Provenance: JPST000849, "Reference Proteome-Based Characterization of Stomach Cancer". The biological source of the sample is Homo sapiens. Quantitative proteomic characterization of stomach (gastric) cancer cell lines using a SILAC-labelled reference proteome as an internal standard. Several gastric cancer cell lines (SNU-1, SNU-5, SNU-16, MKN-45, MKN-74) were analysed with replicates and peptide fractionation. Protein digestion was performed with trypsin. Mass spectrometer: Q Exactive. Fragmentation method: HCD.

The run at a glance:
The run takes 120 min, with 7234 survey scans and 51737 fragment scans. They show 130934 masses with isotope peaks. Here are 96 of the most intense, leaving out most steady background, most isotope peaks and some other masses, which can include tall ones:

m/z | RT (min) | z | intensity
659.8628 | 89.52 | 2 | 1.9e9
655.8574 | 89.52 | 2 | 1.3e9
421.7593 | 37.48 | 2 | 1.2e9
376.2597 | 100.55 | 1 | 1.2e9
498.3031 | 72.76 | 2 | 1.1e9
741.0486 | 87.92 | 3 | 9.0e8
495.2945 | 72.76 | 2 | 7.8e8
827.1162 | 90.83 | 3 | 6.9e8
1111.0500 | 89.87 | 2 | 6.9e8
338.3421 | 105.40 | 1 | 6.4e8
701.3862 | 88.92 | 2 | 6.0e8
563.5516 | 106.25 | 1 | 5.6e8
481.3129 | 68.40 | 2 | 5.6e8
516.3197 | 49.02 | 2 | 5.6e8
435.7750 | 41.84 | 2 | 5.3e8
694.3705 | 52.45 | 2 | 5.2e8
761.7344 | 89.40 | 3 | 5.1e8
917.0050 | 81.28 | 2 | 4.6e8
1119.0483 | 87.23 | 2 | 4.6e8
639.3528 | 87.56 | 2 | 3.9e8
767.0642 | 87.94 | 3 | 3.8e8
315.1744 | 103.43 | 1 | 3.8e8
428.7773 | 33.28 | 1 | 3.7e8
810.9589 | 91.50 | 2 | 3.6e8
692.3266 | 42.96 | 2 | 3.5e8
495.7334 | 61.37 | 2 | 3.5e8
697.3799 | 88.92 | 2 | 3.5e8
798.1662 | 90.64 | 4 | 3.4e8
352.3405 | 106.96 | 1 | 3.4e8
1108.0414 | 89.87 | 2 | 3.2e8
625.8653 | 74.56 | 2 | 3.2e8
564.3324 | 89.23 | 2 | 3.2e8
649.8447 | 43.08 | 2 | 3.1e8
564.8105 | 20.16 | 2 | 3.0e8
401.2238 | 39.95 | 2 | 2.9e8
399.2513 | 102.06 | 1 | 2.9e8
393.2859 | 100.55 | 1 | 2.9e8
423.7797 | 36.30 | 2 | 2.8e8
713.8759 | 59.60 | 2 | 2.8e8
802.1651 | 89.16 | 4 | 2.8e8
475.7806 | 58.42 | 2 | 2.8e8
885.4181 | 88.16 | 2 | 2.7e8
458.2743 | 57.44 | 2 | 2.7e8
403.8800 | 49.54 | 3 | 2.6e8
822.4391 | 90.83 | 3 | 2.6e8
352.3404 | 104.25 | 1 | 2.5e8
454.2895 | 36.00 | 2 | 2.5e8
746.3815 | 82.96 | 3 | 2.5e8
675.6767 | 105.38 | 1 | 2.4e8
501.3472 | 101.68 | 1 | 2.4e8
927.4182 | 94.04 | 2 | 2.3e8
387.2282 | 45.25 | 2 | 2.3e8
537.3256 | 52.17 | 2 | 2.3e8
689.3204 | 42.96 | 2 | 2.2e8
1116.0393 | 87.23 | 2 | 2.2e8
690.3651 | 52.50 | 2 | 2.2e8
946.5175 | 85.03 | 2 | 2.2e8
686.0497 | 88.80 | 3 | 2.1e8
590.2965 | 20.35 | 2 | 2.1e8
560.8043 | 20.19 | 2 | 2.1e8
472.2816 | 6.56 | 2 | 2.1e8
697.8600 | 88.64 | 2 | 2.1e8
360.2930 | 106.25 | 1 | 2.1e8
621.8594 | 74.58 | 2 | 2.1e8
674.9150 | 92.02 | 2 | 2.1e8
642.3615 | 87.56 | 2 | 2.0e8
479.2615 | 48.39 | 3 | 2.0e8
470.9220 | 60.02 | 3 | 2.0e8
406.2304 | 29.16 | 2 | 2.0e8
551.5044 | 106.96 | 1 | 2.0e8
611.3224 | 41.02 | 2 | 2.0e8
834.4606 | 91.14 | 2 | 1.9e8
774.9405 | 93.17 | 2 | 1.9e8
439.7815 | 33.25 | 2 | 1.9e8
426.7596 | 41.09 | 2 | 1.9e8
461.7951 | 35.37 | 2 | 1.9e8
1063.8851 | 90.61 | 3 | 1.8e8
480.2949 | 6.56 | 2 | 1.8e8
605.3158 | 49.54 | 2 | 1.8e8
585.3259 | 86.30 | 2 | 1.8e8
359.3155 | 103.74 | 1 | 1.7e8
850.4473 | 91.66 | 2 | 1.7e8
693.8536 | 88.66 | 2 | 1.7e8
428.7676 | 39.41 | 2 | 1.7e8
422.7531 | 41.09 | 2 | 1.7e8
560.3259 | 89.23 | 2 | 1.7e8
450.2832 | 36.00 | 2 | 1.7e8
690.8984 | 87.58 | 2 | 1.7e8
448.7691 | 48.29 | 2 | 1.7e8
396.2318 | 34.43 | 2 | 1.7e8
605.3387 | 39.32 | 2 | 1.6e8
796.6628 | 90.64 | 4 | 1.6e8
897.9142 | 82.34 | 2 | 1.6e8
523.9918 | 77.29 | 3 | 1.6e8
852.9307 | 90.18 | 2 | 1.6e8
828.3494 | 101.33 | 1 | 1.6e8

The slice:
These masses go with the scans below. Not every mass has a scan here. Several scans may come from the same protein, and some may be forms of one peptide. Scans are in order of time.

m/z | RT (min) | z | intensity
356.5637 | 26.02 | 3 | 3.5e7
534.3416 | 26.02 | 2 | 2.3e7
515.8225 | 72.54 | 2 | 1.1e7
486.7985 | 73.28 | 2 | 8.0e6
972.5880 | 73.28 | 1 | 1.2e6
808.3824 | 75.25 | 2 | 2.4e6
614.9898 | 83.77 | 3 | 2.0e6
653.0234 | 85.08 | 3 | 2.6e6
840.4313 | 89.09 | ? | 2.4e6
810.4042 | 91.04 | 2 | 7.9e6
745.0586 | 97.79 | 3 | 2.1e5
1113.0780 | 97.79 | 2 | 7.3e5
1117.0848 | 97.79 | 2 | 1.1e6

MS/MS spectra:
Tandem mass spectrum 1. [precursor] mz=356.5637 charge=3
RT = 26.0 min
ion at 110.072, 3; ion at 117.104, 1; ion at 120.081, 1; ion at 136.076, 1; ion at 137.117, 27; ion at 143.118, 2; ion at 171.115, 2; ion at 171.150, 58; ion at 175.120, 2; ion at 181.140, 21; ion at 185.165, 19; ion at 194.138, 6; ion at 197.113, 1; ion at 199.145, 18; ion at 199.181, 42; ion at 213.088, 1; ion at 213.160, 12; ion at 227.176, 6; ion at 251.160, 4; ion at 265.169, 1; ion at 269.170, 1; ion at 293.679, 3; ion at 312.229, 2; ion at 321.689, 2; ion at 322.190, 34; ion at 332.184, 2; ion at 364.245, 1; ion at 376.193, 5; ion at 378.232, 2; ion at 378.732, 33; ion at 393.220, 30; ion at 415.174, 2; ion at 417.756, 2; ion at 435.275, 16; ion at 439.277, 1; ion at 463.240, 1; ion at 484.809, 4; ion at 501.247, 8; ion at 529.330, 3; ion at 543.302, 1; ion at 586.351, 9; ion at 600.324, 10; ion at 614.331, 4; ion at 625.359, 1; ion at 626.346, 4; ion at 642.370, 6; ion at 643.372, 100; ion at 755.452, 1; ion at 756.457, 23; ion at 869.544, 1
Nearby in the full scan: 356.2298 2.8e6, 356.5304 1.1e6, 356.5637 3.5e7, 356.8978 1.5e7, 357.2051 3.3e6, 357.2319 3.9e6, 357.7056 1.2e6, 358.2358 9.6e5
Fragment assignments: y1 at 181.140, y7 at 756.457, y7²⁺ at 378.732, y8 at 869.544, y8²⁺ at 435.275, y9²⁺ at 484.809, b2 at 199.145, b3 at 312.229, a2 at 171.150
ID: VVLASASPR(+6.02)R(+6.02) (speculative)
From: Probable bifunctional dTTP/UTP pyrophosphatase/methyltransferase protein (ASMTL, O95671), if the peptide is right

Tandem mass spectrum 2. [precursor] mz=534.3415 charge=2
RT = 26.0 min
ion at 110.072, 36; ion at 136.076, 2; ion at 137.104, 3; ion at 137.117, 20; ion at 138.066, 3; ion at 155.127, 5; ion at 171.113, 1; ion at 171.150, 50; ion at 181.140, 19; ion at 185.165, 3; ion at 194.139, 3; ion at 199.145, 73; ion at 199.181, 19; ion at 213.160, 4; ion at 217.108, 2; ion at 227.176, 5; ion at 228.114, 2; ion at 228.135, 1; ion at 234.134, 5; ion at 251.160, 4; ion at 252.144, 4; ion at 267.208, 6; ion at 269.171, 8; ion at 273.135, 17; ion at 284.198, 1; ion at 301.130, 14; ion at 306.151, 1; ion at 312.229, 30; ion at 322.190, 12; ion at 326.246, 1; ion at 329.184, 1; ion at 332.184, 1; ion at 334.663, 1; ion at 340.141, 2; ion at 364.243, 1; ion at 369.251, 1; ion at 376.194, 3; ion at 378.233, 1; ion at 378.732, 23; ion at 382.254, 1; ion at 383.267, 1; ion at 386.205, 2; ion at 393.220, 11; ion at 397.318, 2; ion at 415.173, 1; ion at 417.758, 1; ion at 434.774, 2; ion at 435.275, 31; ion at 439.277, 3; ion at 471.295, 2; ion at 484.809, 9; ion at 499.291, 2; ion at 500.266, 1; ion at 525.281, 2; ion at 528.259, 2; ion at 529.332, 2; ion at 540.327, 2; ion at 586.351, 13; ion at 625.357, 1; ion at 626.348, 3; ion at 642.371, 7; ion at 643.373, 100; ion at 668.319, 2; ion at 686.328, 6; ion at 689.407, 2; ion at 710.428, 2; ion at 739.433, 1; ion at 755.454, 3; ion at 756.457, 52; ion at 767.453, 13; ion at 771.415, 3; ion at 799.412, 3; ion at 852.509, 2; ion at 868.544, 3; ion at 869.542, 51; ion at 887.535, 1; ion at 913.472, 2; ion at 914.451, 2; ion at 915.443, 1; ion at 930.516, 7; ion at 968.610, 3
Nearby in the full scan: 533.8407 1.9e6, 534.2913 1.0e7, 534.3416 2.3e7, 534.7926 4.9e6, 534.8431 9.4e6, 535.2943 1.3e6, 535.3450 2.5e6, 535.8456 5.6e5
Fragment assignments: y1 at 181.140, y7 at 756.457, y7²⁺ at 378.732, y8 at 869.542, y8²⁺ at 435.275, y9 at 968.610, y9²⁺ at 484.809, b2 at 199.145, b3 at 312.229, b4 at 383.267, b9 at 887.535, y7-NH3 at 739.433, y8-NH3 at 852.509, a2 at 171.150, internal-VL-CO at 185.165, internal-VL at 213.160, internal-VLA at 284.198
ID: VVLASASPR(+6.02)R(+6.02) (good)
From: Probable bifunctional dTTP/UTP pyrophosphatase/methyltransferase protein (ASMTL, O95671)

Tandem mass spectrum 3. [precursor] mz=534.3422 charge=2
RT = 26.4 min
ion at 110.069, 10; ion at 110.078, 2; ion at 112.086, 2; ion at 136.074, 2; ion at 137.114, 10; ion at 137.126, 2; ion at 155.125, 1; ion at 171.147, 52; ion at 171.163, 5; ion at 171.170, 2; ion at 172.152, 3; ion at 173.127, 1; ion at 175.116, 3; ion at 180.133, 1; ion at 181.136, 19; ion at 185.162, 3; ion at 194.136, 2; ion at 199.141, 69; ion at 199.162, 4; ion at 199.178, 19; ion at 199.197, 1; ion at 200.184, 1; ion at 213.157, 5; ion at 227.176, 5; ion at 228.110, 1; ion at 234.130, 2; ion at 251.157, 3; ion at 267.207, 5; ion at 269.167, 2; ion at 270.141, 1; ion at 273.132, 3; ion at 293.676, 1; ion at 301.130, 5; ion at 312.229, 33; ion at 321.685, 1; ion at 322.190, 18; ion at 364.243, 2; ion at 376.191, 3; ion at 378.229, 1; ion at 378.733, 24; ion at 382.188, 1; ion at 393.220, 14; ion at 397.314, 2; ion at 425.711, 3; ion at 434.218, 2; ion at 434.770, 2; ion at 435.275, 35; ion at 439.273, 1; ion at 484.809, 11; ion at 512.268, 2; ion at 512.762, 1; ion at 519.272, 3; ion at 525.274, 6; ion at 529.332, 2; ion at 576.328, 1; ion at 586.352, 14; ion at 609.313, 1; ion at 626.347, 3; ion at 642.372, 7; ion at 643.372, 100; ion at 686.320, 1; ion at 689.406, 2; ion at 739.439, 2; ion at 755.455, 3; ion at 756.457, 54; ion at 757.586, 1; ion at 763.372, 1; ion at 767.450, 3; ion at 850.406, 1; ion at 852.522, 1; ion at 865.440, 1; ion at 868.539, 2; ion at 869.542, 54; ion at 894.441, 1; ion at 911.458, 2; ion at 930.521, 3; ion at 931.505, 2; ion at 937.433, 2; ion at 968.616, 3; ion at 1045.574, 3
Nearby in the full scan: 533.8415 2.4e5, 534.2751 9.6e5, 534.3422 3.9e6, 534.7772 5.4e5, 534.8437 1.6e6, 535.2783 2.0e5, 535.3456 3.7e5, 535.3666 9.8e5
Same neutral mass and time as scan 2, whose b2, b3, y7, y7²⁺, y8, y8²⁺, y9 and y9²⁺ recur. So this is probably the same peptide, although on its own this scan gives no match.
Fragment assignments: none made
ID: none found

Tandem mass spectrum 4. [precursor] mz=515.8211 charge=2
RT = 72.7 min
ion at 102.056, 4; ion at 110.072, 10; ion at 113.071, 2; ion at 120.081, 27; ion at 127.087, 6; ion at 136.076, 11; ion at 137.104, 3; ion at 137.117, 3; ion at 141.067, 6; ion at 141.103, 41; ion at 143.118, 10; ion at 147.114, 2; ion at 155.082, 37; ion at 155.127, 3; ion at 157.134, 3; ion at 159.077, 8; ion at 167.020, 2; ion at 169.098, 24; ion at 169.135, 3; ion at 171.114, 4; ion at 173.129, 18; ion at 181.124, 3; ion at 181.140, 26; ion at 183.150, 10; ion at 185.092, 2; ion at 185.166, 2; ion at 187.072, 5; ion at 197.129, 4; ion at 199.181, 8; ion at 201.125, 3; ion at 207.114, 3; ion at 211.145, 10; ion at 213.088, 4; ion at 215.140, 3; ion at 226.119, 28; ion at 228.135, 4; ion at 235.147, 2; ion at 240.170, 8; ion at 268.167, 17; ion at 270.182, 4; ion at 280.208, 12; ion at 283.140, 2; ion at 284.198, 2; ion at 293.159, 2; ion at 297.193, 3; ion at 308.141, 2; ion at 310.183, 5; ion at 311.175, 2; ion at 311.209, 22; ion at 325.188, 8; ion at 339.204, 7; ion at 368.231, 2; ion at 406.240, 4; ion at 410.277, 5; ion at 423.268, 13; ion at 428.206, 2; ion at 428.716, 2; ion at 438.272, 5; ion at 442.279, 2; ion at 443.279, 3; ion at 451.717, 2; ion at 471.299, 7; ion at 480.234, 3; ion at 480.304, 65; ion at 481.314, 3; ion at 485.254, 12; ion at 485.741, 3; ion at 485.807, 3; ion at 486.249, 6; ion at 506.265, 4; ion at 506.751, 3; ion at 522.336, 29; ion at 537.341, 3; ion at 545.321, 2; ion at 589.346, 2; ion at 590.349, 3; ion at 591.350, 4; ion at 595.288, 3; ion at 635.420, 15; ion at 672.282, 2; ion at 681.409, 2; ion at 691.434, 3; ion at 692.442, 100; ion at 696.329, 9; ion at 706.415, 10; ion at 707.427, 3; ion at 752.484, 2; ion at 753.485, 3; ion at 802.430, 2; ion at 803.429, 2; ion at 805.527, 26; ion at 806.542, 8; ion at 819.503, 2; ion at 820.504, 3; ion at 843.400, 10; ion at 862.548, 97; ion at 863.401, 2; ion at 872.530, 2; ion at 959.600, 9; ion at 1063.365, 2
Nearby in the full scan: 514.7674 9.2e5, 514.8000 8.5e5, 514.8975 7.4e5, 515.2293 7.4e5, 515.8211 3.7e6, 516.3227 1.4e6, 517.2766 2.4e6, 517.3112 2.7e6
Fragment assignments: y1 at 181.140, y2 at 310.183, y3 at 423.268, y4 at 522.336, y5 at 635.420, y6 at 692.442, y7 at 805.527, y8 at 862.548, y9 at 959.600, y9²⁺ at 480.304, b2 at 169.098, b3 at 226.119, b4 at 339.204, y2-NH3 at 293.159, y3-NH3 at 406.240, y9-H2O²⁺ at 471.299, a2 at 141.103, a4 at 311.209, internal-PG-CO at 127.087, internal-GL-CO at 143.118, internal-PG at 155.082, internal-GL at 171.114, internal-GLG at 228.135, internal-PGL at 268.167, internal-GLV at 270.182, internal-LGL at 284.198, internal-PGLG at 325.188, internal-PGLGL at 438.272, internal-PGLGLV at 537.341, imm E at 102.056
ID: APGLGLVLER(+6.02) (firm)
From: Pseudouridylate synthase 1 homolog (PUS1, Q9Y606)

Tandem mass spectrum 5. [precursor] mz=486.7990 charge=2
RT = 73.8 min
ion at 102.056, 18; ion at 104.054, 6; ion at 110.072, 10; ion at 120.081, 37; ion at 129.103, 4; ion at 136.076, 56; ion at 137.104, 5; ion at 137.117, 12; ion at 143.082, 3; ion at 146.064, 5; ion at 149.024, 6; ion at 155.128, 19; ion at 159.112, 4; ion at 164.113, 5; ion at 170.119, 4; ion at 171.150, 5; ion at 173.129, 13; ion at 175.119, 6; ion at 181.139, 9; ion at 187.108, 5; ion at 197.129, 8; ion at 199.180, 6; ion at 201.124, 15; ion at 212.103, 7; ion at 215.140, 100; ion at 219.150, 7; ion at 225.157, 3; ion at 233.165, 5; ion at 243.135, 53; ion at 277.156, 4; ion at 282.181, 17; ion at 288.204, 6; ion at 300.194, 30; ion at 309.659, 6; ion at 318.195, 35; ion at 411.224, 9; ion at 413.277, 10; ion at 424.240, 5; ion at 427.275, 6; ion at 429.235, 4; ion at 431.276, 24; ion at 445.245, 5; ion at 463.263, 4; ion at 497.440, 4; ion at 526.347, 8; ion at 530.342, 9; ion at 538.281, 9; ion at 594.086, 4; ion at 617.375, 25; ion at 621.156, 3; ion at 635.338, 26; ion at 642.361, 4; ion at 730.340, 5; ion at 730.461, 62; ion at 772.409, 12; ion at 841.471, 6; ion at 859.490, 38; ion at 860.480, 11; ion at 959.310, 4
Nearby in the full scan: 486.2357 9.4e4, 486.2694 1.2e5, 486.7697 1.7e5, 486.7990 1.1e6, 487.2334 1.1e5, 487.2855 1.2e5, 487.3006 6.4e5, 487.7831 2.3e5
Fragment assignments: y1 at 155.128, y2 at 318.195, y3 at 431.276, y4 at 530.342, y5 at 617.375, y6 at 730.461, b2 at 243.135, y1-H2O at 137.117, a2 at 215.140, internal-SV-CO at 159.112, internal-LS-CO at 173.129, internal-SV at 187.108, internal-LS at 201.124, internal-LY at 277.156, internal-LSV-H2O at 282.181, internal-LSV at 300.194, internal-LSVL at 413.277, internal-ELSV at 429.235, imm E at 102.056, imm Y at 136.076
ID: LELSVLYK(+8.01) (firm)
From: Ubiquitin thioesterase OTUB1 (OTUB1, Q96FW1)

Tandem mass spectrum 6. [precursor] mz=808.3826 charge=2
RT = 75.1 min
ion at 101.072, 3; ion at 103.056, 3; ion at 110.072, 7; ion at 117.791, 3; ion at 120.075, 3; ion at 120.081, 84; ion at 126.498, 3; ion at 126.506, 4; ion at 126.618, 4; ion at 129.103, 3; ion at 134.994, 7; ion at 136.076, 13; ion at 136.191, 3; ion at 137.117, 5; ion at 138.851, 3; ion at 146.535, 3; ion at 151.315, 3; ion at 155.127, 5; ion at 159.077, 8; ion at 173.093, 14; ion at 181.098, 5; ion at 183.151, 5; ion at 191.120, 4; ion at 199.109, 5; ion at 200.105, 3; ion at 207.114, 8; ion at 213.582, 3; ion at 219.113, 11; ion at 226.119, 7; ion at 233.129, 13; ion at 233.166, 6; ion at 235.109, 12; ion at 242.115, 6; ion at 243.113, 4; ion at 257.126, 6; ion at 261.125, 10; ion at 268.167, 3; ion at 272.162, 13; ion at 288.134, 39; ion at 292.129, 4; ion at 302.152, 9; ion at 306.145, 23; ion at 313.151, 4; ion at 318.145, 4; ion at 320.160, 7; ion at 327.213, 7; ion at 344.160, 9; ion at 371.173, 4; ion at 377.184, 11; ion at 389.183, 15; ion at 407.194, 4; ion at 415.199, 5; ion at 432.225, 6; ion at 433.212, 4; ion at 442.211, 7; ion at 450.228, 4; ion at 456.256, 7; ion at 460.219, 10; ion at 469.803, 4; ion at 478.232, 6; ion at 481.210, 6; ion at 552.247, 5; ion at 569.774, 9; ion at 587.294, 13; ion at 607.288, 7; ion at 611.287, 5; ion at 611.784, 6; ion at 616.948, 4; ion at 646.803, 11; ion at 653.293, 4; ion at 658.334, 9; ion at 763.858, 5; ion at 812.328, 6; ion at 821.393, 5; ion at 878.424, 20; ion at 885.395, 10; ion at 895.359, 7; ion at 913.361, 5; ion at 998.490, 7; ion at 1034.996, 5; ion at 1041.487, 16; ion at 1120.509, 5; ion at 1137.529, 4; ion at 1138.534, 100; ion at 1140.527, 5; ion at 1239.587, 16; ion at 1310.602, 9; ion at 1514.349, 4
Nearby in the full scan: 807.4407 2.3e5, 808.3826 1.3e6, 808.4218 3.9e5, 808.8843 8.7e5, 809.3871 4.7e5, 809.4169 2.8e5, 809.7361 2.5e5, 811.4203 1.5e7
Fragment assignments: y1 at 155.127, y3 at 327.213, y4 at 456.256, y5 at 587.294, y6 at 658.334, y7 at 821.393, y8 at 878.424, y9 at 1041.487, y10 at 1138.534, y10²⁺ at 569.774, y11 at 1239.587, b2 at 159.077, b3 at 306.145, b4 at 377.184, b5 at 478.232, y1-H2O at 137.117, y11-H2O²⁺ at 611.287, y11-NH3²⁺ at 611.784, y12-H2O²⁺ at 646.803, y14-H2O²⁺ at 763.858, b3-H2O at 288.134, b5-H2O at 460.219, internal-AT at 173.093, internal-TP-H2O at 181.098, internal-FA-CO at 191.120, internal-TP at 199.109, internal-SF-CO at 207.114, internal-FA at 219.113, internal-PY-CO at 233.129, internal-SF at 235.109, internal-PY at 261.125, internal-GYA at 292.129, internal-FAT-H2O at 302.152, internal-PYG at 318.145, internal-FAT at 320.160, internal-SFAT at 407.194, internal-ATPY at 433.212, internal-PYGY at 481.210, internal-PYGYA at 552.247, imm F at 120.081, imm Y at 136.076
ID: ASFATPYGYAMETAK(+8.01) (firm)
From: Probable bifunctional dTTP/UTP pyrophosphatase/methyltransferase protein (ASMTL, O95671)

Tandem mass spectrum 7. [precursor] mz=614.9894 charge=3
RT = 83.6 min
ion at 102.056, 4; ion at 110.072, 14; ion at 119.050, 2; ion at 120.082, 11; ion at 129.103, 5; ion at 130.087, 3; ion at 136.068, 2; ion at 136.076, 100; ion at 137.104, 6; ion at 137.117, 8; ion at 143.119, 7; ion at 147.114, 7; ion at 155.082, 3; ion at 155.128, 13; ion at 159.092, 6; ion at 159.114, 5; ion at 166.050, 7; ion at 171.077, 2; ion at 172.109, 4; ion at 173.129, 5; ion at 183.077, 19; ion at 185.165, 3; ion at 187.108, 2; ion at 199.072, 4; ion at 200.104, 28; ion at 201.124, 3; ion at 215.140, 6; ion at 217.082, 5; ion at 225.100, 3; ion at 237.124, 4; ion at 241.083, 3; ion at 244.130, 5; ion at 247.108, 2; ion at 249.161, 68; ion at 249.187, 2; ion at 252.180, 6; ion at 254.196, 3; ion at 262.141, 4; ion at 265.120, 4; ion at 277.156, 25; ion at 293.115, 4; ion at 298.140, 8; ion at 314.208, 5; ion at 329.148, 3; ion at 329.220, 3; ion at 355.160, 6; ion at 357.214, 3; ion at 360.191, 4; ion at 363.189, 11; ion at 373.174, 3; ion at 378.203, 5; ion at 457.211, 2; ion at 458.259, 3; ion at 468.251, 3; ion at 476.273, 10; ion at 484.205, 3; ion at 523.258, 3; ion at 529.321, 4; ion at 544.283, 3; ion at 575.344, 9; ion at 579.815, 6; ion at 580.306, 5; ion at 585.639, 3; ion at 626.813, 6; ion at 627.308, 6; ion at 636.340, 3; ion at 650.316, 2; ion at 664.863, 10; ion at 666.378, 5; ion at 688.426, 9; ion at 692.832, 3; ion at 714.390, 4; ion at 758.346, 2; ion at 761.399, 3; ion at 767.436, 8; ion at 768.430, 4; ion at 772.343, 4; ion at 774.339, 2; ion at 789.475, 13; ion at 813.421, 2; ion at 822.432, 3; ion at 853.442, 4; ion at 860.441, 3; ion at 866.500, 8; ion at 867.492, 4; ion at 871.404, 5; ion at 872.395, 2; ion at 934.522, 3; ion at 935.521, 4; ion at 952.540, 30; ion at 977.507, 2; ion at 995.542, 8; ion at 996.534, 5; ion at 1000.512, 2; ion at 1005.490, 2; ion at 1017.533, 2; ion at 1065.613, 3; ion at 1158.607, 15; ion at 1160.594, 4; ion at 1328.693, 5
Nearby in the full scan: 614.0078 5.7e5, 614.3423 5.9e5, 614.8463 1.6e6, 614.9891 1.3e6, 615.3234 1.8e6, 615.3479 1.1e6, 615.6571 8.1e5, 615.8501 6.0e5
Fragment assignments: y1 at 155.128, y2 at 254.196, y4 at 529.321, y5 at 666.378, y6 at 767.436, y7 at 866.500, y8 at 995.542, y9 at 1158.607, y9²⁺ at 579.815, y10²⁺ at 636.340, y11 at 1328.693, y11²⁺ at 664.863, y12²⁺ at 714.390, y14²⁺ at 822.432, b2 at 200.104, b3 at 329.148, y1-H2O at 137.117, y14-H2O²⁺ at 813.421, b2-NH3 at 183.077, a2 at 172.109, internal-SVG at 244.130, internal-SVGI at 357.214, internal-ESVG at 373.174, imm E at 102.056, imm H at 110.072, imm F at 120.082, imm Y at 136.076
ID: AQESVGIYEVTHQFVK(+8.01) (firm)
From: CXXC motif containing zinc binding protein (CZIB, Q9NWV4)

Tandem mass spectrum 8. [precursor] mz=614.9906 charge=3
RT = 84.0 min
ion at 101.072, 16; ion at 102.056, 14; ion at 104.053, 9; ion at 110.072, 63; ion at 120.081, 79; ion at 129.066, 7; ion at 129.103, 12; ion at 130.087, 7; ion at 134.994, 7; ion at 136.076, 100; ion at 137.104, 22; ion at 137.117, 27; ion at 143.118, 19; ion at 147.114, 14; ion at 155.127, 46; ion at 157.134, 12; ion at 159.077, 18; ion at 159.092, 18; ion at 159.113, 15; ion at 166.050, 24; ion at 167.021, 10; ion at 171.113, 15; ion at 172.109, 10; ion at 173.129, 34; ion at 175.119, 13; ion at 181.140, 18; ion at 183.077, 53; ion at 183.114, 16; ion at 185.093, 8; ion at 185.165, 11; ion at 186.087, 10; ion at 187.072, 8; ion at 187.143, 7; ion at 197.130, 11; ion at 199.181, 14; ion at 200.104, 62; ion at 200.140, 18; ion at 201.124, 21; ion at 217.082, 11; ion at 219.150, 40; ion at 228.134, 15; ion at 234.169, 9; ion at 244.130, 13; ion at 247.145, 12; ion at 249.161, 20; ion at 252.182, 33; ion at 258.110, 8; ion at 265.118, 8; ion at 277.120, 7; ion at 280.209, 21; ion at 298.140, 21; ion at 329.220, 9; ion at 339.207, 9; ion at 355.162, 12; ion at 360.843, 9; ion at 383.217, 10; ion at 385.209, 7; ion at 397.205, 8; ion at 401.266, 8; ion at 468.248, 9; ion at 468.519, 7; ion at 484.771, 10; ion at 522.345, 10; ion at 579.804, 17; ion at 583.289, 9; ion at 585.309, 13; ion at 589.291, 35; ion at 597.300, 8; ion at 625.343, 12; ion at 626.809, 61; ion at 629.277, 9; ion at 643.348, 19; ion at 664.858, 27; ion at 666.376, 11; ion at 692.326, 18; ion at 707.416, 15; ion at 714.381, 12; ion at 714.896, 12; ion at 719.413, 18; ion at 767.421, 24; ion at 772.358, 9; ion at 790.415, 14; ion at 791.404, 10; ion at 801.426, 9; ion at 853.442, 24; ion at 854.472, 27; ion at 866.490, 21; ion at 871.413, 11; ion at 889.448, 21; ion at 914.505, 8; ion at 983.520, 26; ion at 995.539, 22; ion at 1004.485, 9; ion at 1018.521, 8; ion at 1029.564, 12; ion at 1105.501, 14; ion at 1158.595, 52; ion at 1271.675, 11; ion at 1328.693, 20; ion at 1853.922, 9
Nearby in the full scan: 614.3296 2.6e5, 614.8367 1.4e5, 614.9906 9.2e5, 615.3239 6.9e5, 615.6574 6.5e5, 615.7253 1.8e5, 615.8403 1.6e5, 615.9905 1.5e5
The same precursor as scan 7 and at about the same time. The peaks in common include that scan's y6, y7, y8, y9, y9²⁺, y11, y11²⁺ and y12²⁺.
Fragment assignments: y1 at 155.127, y3 at 401.266, y5 at 666.376, y6 at 767.421, y7 at 866.490, y8 at 995.539, y9 at 1158.595, y9²⁺ at 579.804, y10 at 1271.675, y11 at 1328.693, y11²⁺ at 664.858, y12²⁺ at 714.381, b2 at 200.104, y1-H2O at 137.117, b2-NH3 at 183.077, a2 at 172.109, imm Q at 101.072, imm E at 102.056, imm H at 110.072, imm F at 120.081, imm Y at 136.076
ID: AQESVGIYEVTHQFVK(+8.01) (firm)
From: CXXC motif containing zinc binding protein (CZIB, Q9NWV4)

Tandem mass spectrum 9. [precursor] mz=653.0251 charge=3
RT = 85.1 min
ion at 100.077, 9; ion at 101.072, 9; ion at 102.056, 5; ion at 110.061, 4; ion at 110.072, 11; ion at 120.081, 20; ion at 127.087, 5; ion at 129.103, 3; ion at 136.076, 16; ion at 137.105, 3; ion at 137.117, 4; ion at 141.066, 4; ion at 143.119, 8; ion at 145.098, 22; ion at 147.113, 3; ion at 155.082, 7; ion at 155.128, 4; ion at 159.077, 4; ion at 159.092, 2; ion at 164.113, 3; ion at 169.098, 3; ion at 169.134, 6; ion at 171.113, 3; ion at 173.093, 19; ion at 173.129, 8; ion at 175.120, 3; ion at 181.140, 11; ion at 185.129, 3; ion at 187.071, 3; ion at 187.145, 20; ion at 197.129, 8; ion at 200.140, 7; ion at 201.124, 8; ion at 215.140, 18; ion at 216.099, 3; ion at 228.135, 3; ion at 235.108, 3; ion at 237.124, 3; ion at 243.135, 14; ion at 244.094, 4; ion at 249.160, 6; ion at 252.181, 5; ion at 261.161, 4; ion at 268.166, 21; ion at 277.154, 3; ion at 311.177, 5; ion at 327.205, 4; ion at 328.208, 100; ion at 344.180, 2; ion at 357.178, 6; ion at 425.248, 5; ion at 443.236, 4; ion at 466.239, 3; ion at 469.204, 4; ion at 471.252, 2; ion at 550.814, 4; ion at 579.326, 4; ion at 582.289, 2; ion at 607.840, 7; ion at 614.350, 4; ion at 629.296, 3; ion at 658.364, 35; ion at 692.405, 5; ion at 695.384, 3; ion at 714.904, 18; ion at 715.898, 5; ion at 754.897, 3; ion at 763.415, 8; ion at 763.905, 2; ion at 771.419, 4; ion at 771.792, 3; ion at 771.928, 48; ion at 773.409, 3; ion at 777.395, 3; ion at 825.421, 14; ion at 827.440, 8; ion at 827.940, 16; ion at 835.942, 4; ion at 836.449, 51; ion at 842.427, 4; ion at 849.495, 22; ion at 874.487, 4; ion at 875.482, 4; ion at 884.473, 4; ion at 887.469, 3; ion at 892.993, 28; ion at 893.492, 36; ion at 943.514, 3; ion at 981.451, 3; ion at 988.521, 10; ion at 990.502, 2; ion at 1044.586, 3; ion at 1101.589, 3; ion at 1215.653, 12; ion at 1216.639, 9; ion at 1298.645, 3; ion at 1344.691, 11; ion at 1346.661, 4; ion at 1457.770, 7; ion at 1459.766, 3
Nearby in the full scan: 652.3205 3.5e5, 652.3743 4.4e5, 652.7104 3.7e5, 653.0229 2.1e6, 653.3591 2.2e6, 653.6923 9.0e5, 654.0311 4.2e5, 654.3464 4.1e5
Fragment assignments: y1 at 181.140, y2 at 328.208, y3 at 443.236, y5 at 629.296, y7 at 825.421, y9²⁺ at 550.814, y10²⁺ at 607.840, y11²⁺ at 658.364, y12²⁺ at 714.904, y13²⁺ at 771.928, y14²⁺ at 836.449, y15²⁺ at 892.993, y16²⁺ at 943.514, b2 at 173.093, y1-NH3 at 164.113, y13-NH3²⁺ at 763.415, y14-H2O²⁺ at 827.440, y14-NH3²⁺ at 827.940, y15-NH3²⁺ at 884.473, b2-H2O at 155.082, b3-H2O at 268.166, a2 at 145.098, internal-GE-CO at 159.077, internal-PV-CO at 169.134, internal-GE at 187.071, internal-TL-CO at 187.145, internal-PV at 197.129, internal-NI-CO at 200.140, internal-TL at 215.140, internal-TN at 216.099, internal-NI at 228.135, internal-LE at 243.135, internal-EN at 244.094, internal-TLE at 344.180, internal-LEN at 357.178, imm E at 102.056, imm F at 120.081, y15²⁺+i at 893.492
ID: ATLENITNLR(+6.02)PVGEDFR(+6.02) (firm)
From: CXXC motif containing zinc binding protein (CZIB, Q9NWV4)

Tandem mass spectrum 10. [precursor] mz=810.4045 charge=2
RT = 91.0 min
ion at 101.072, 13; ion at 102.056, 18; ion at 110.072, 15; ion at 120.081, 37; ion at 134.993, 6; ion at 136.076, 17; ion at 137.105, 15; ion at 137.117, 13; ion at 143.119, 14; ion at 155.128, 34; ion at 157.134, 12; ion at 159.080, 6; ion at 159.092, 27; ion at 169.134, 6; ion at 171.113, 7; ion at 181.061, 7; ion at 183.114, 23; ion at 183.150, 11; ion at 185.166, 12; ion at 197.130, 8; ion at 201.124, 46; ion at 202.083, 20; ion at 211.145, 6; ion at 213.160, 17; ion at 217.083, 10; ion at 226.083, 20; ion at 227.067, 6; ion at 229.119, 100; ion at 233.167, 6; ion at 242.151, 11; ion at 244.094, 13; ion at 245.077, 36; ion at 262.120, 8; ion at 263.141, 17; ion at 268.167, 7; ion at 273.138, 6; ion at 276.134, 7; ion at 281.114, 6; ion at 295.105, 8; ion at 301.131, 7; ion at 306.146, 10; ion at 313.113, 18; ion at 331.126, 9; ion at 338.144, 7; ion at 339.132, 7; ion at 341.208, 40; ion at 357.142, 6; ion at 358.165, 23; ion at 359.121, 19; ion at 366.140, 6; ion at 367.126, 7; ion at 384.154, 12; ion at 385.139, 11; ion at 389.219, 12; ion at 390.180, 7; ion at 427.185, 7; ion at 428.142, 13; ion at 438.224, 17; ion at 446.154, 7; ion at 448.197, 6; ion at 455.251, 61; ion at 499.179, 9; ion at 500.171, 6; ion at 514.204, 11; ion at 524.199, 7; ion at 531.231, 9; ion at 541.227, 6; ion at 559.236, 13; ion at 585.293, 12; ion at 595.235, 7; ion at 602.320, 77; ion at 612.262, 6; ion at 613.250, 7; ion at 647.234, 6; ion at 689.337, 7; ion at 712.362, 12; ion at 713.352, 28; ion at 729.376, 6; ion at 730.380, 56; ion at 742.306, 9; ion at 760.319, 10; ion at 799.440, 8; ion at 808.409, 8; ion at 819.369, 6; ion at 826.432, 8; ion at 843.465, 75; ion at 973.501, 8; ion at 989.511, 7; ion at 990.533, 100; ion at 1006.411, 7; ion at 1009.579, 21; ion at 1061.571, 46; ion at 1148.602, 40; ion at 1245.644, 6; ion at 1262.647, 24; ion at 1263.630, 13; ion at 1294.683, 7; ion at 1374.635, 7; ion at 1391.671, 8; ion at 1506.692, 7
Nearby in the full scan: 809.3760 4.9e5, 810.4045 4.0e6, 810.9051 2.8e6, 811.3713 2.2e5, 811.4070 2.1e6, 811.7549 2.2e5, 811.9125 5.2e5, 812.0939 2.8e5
Fragment assignments: y1 at 155.128, y2 at 341.208, y3 at 455.251, y4 at 602.320, y5 at 730.380, y6 at 843.465, y7 at 990.533, y8 at 1061.571, y9 at 1148.602, y10 at 1262.647, b2 at 229.119, b3 at 358.165, b5 at 559.236, y1-H2O at 137.117, y3-NH3 at 438.224, y4-NH3 at 585.293, y5-NH3 at 713.352, y6-NH3 at 826.432, y7-NH3 at 973.501, b5-H2O at 541.227, b6-H2O at 612.262, b6-NH3 at 613.250, b7-NH3 at 760.319, a2 at 201.124, internal-NS at 202.083, internal-DE-CO at 217.083, internal-EN-H2O at 226.083, internal-DE-H2O at 227.067, internal-LQ at 242.151, internal-EN at 244.094, internal-DE at 245.077, internal-FN at 262.120, internal-NW-CO at 273.138, internal-QF at 276.134, internal-NW at 301.131, internal-SAF at 306.146, internal-ENS-H2O at 313.113, internal-ENS at 331.126, internal-DEN at 359.121, internal-FLQ at 389.219, internal-QFN at 390.180, internal-DENS at 446.154, internal-FNW at 448.197, imm Q at 101.072, imm E at 102.056, imm F at 120.081, imm W at 159.092
ID: LDENSAFLQFNWK(+8.01) (firm)
From: Spectrin alpha chain, non-erythrocytic 1 (SPTAN1, Q13813)

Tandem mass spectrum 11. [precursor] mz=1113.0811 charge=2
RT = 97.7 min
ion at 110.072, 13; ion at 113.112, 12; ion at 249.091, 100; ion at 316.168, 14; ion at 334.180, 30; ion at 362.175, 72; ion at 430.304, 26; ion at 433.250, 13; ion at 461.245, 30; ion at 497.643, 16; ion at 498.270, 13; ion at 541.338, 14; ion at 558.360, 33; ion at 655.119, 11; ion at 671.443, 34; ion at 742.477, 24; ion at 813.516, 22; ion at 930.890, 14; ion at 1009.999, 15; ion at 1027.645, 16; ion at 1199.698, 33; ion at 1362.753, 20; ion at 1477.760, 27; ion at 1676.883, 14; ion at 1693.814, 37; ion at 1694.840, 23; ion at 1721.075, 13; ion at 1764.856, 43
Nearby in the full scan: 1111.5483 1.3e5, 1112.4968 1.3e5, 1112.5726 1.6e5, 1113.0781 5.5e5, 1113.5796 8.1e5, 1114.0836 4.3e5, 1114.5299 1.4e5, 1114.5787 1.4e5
Fragment assignments: y4 at 430.304, y5 at 558.360, y6 at 671.443, y7 at 742.477, y8 at 813.516, y10 at 1027.645, y12 at 1199.698, y13 at 1362.753, y14 at 1477.760, b2 at 249.091, b3 at 362.175, b4 at 461.245, y5-NH3 at 541.338, a3 at 334.180, a4 at 433.250
ID: M(+15.99)TLVASEDYGDTLAAIQGLLK (firm)
From: Spectrin alpha chain, non-erythrocytic 1 (SPTAN1, Q13813)

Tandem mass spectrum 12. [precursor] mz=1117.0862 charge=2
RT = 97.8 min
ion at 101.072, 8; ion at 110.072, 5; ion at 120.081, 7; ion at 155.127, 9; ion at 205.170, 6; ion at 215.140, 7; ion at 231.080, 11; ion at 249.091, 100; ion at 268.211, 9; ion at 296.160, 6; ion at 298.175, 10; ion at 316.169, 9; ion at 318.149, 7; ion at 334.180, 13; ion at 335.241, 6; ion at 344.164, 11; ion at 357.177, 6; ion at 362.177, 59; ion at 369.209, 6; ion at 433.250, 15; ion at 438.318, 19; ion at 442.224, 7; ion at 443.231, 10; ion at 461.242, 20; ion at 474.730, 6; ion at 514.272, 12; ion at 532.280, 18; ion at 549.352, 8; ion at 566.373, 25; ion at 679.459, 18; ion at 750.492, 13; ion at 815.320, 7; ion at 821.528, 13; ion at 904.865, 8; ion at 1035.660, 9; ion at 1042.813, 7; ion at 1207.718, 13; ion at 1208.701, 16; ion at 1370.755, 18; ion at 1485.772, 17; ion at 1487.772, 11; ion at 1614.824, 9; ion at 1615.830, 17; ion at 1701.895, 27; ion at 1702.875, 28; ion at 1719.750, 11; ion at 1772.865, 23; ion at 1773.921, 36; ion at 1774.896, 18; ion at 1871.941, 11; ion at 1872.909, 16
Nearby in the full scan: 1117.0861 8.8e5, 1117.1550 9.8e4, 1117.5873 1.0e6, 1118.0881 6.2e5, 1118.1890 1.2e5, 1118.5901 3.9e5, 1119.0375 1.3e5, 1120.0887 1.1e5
Against scan 11, this peptide measures about 8.01 Da heavier. Recurring here: that scan's b2, b3 and b4. Shifted by that mass: that scan's y4 to 438.318, y5 to 566.373, y6 to 679.459, y7 to 750.492, y8 to 821.528.
Fragment assignments: y1 at 155.127, y2 at 268.211, y4 at 438.318, y5 at 566.373, y6 at 679.459, y7 at 750.492, y8 at 821.528, y10 at 1035.660, y12 at 1207.718, y13 at 1370.755, y15 at 1614.824, y16 at 1701.895, b2 at 249.091, b3 at 362.177, b4 at 461.242, b5 at 532.280, y5-NH3 at 549.352, b2-H2O at 231.080, b3-CH4SO at 298.175, b3-H2O at 344.164, b4-H2O at 443.231, b5-H2O at 514.272, a3 at 334.180, a4 at 433.250, internal-TL at 215.140, imm Q at 101.072, y15+i at 1615.830
ID: M(+15.99)TLVASEDYGDTLAAIQGLLK(+8.01) (firm)
From: Spectrin alpha chain, non-erythrocytic 1 (SPTAN1, Q13813)

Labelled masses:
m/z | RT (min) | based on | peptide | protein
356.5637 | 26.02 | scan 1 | VVLASASPR(+6.02)R(+6.02) (only a guess) | ASMTL, if the peptide is right
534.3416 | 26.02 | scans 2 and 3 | VVLASASPR(+6.02)R(+6.02) | ASMTL
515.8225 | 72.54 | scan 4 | APGLGLVLER(+6.02) | PUS1
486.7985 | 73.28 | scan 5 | LELSVLYK(+8.01) | OTUB1
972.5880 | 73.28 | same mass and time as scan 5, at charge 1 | LELSVLYK(+8.01) | OTUB1
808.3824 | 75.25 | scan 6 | ASFATPYGYAMETAK(+8.01) | ASMTL
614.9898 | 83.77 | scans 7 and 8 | AQESVGIYEVTHQFVK(+8.01) | CZIB
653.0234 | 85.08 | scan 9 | ATLENITNLR(+6.02)PVGEDFR(+6.02) | CZIB
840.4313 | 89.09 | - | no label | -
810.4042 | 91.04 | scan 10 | LDENSAFLQFNWK(+8.01) | SPTAN1
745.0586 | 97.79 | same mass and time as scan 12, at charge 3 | M(+15.99)TLVASEDYGDTLAAIQGLLK(+8.01) | SPTAN1
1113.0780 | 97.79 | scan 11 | M(+15.99)TLVASEDYGDTLAAIQGLLK | SPTAN1
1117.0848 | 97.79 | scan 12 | M(+15.99)TLVASEDYGDTLAAIQGLLK(+8.01) | SPTAN1

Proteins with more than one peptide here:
- Scans 2 and 6: 2 peptides of Probable bifunctional dTTP/UTP pyrophosphatase/methyltransferase protein (ASMTL, O95671). These scans cover residues 15-24 and 49-63 of its 621 residues. Scan 1 may belong here too.
- Scans 7, 8 and 9: 2 peptides of CXXC motif containing zinc binding protein (CZIB, Q9NWV4). These scans cover residues 10-26 and 144-159 of its 160 residues.
- Scans 10, 11 and 12: 2 peptides of Spectrin alpha chain, non-erythrocytic 1 (SPTAN1, Q13813). These scans cover residues 1890-1910 and 1972-1984 of its 2472 residues.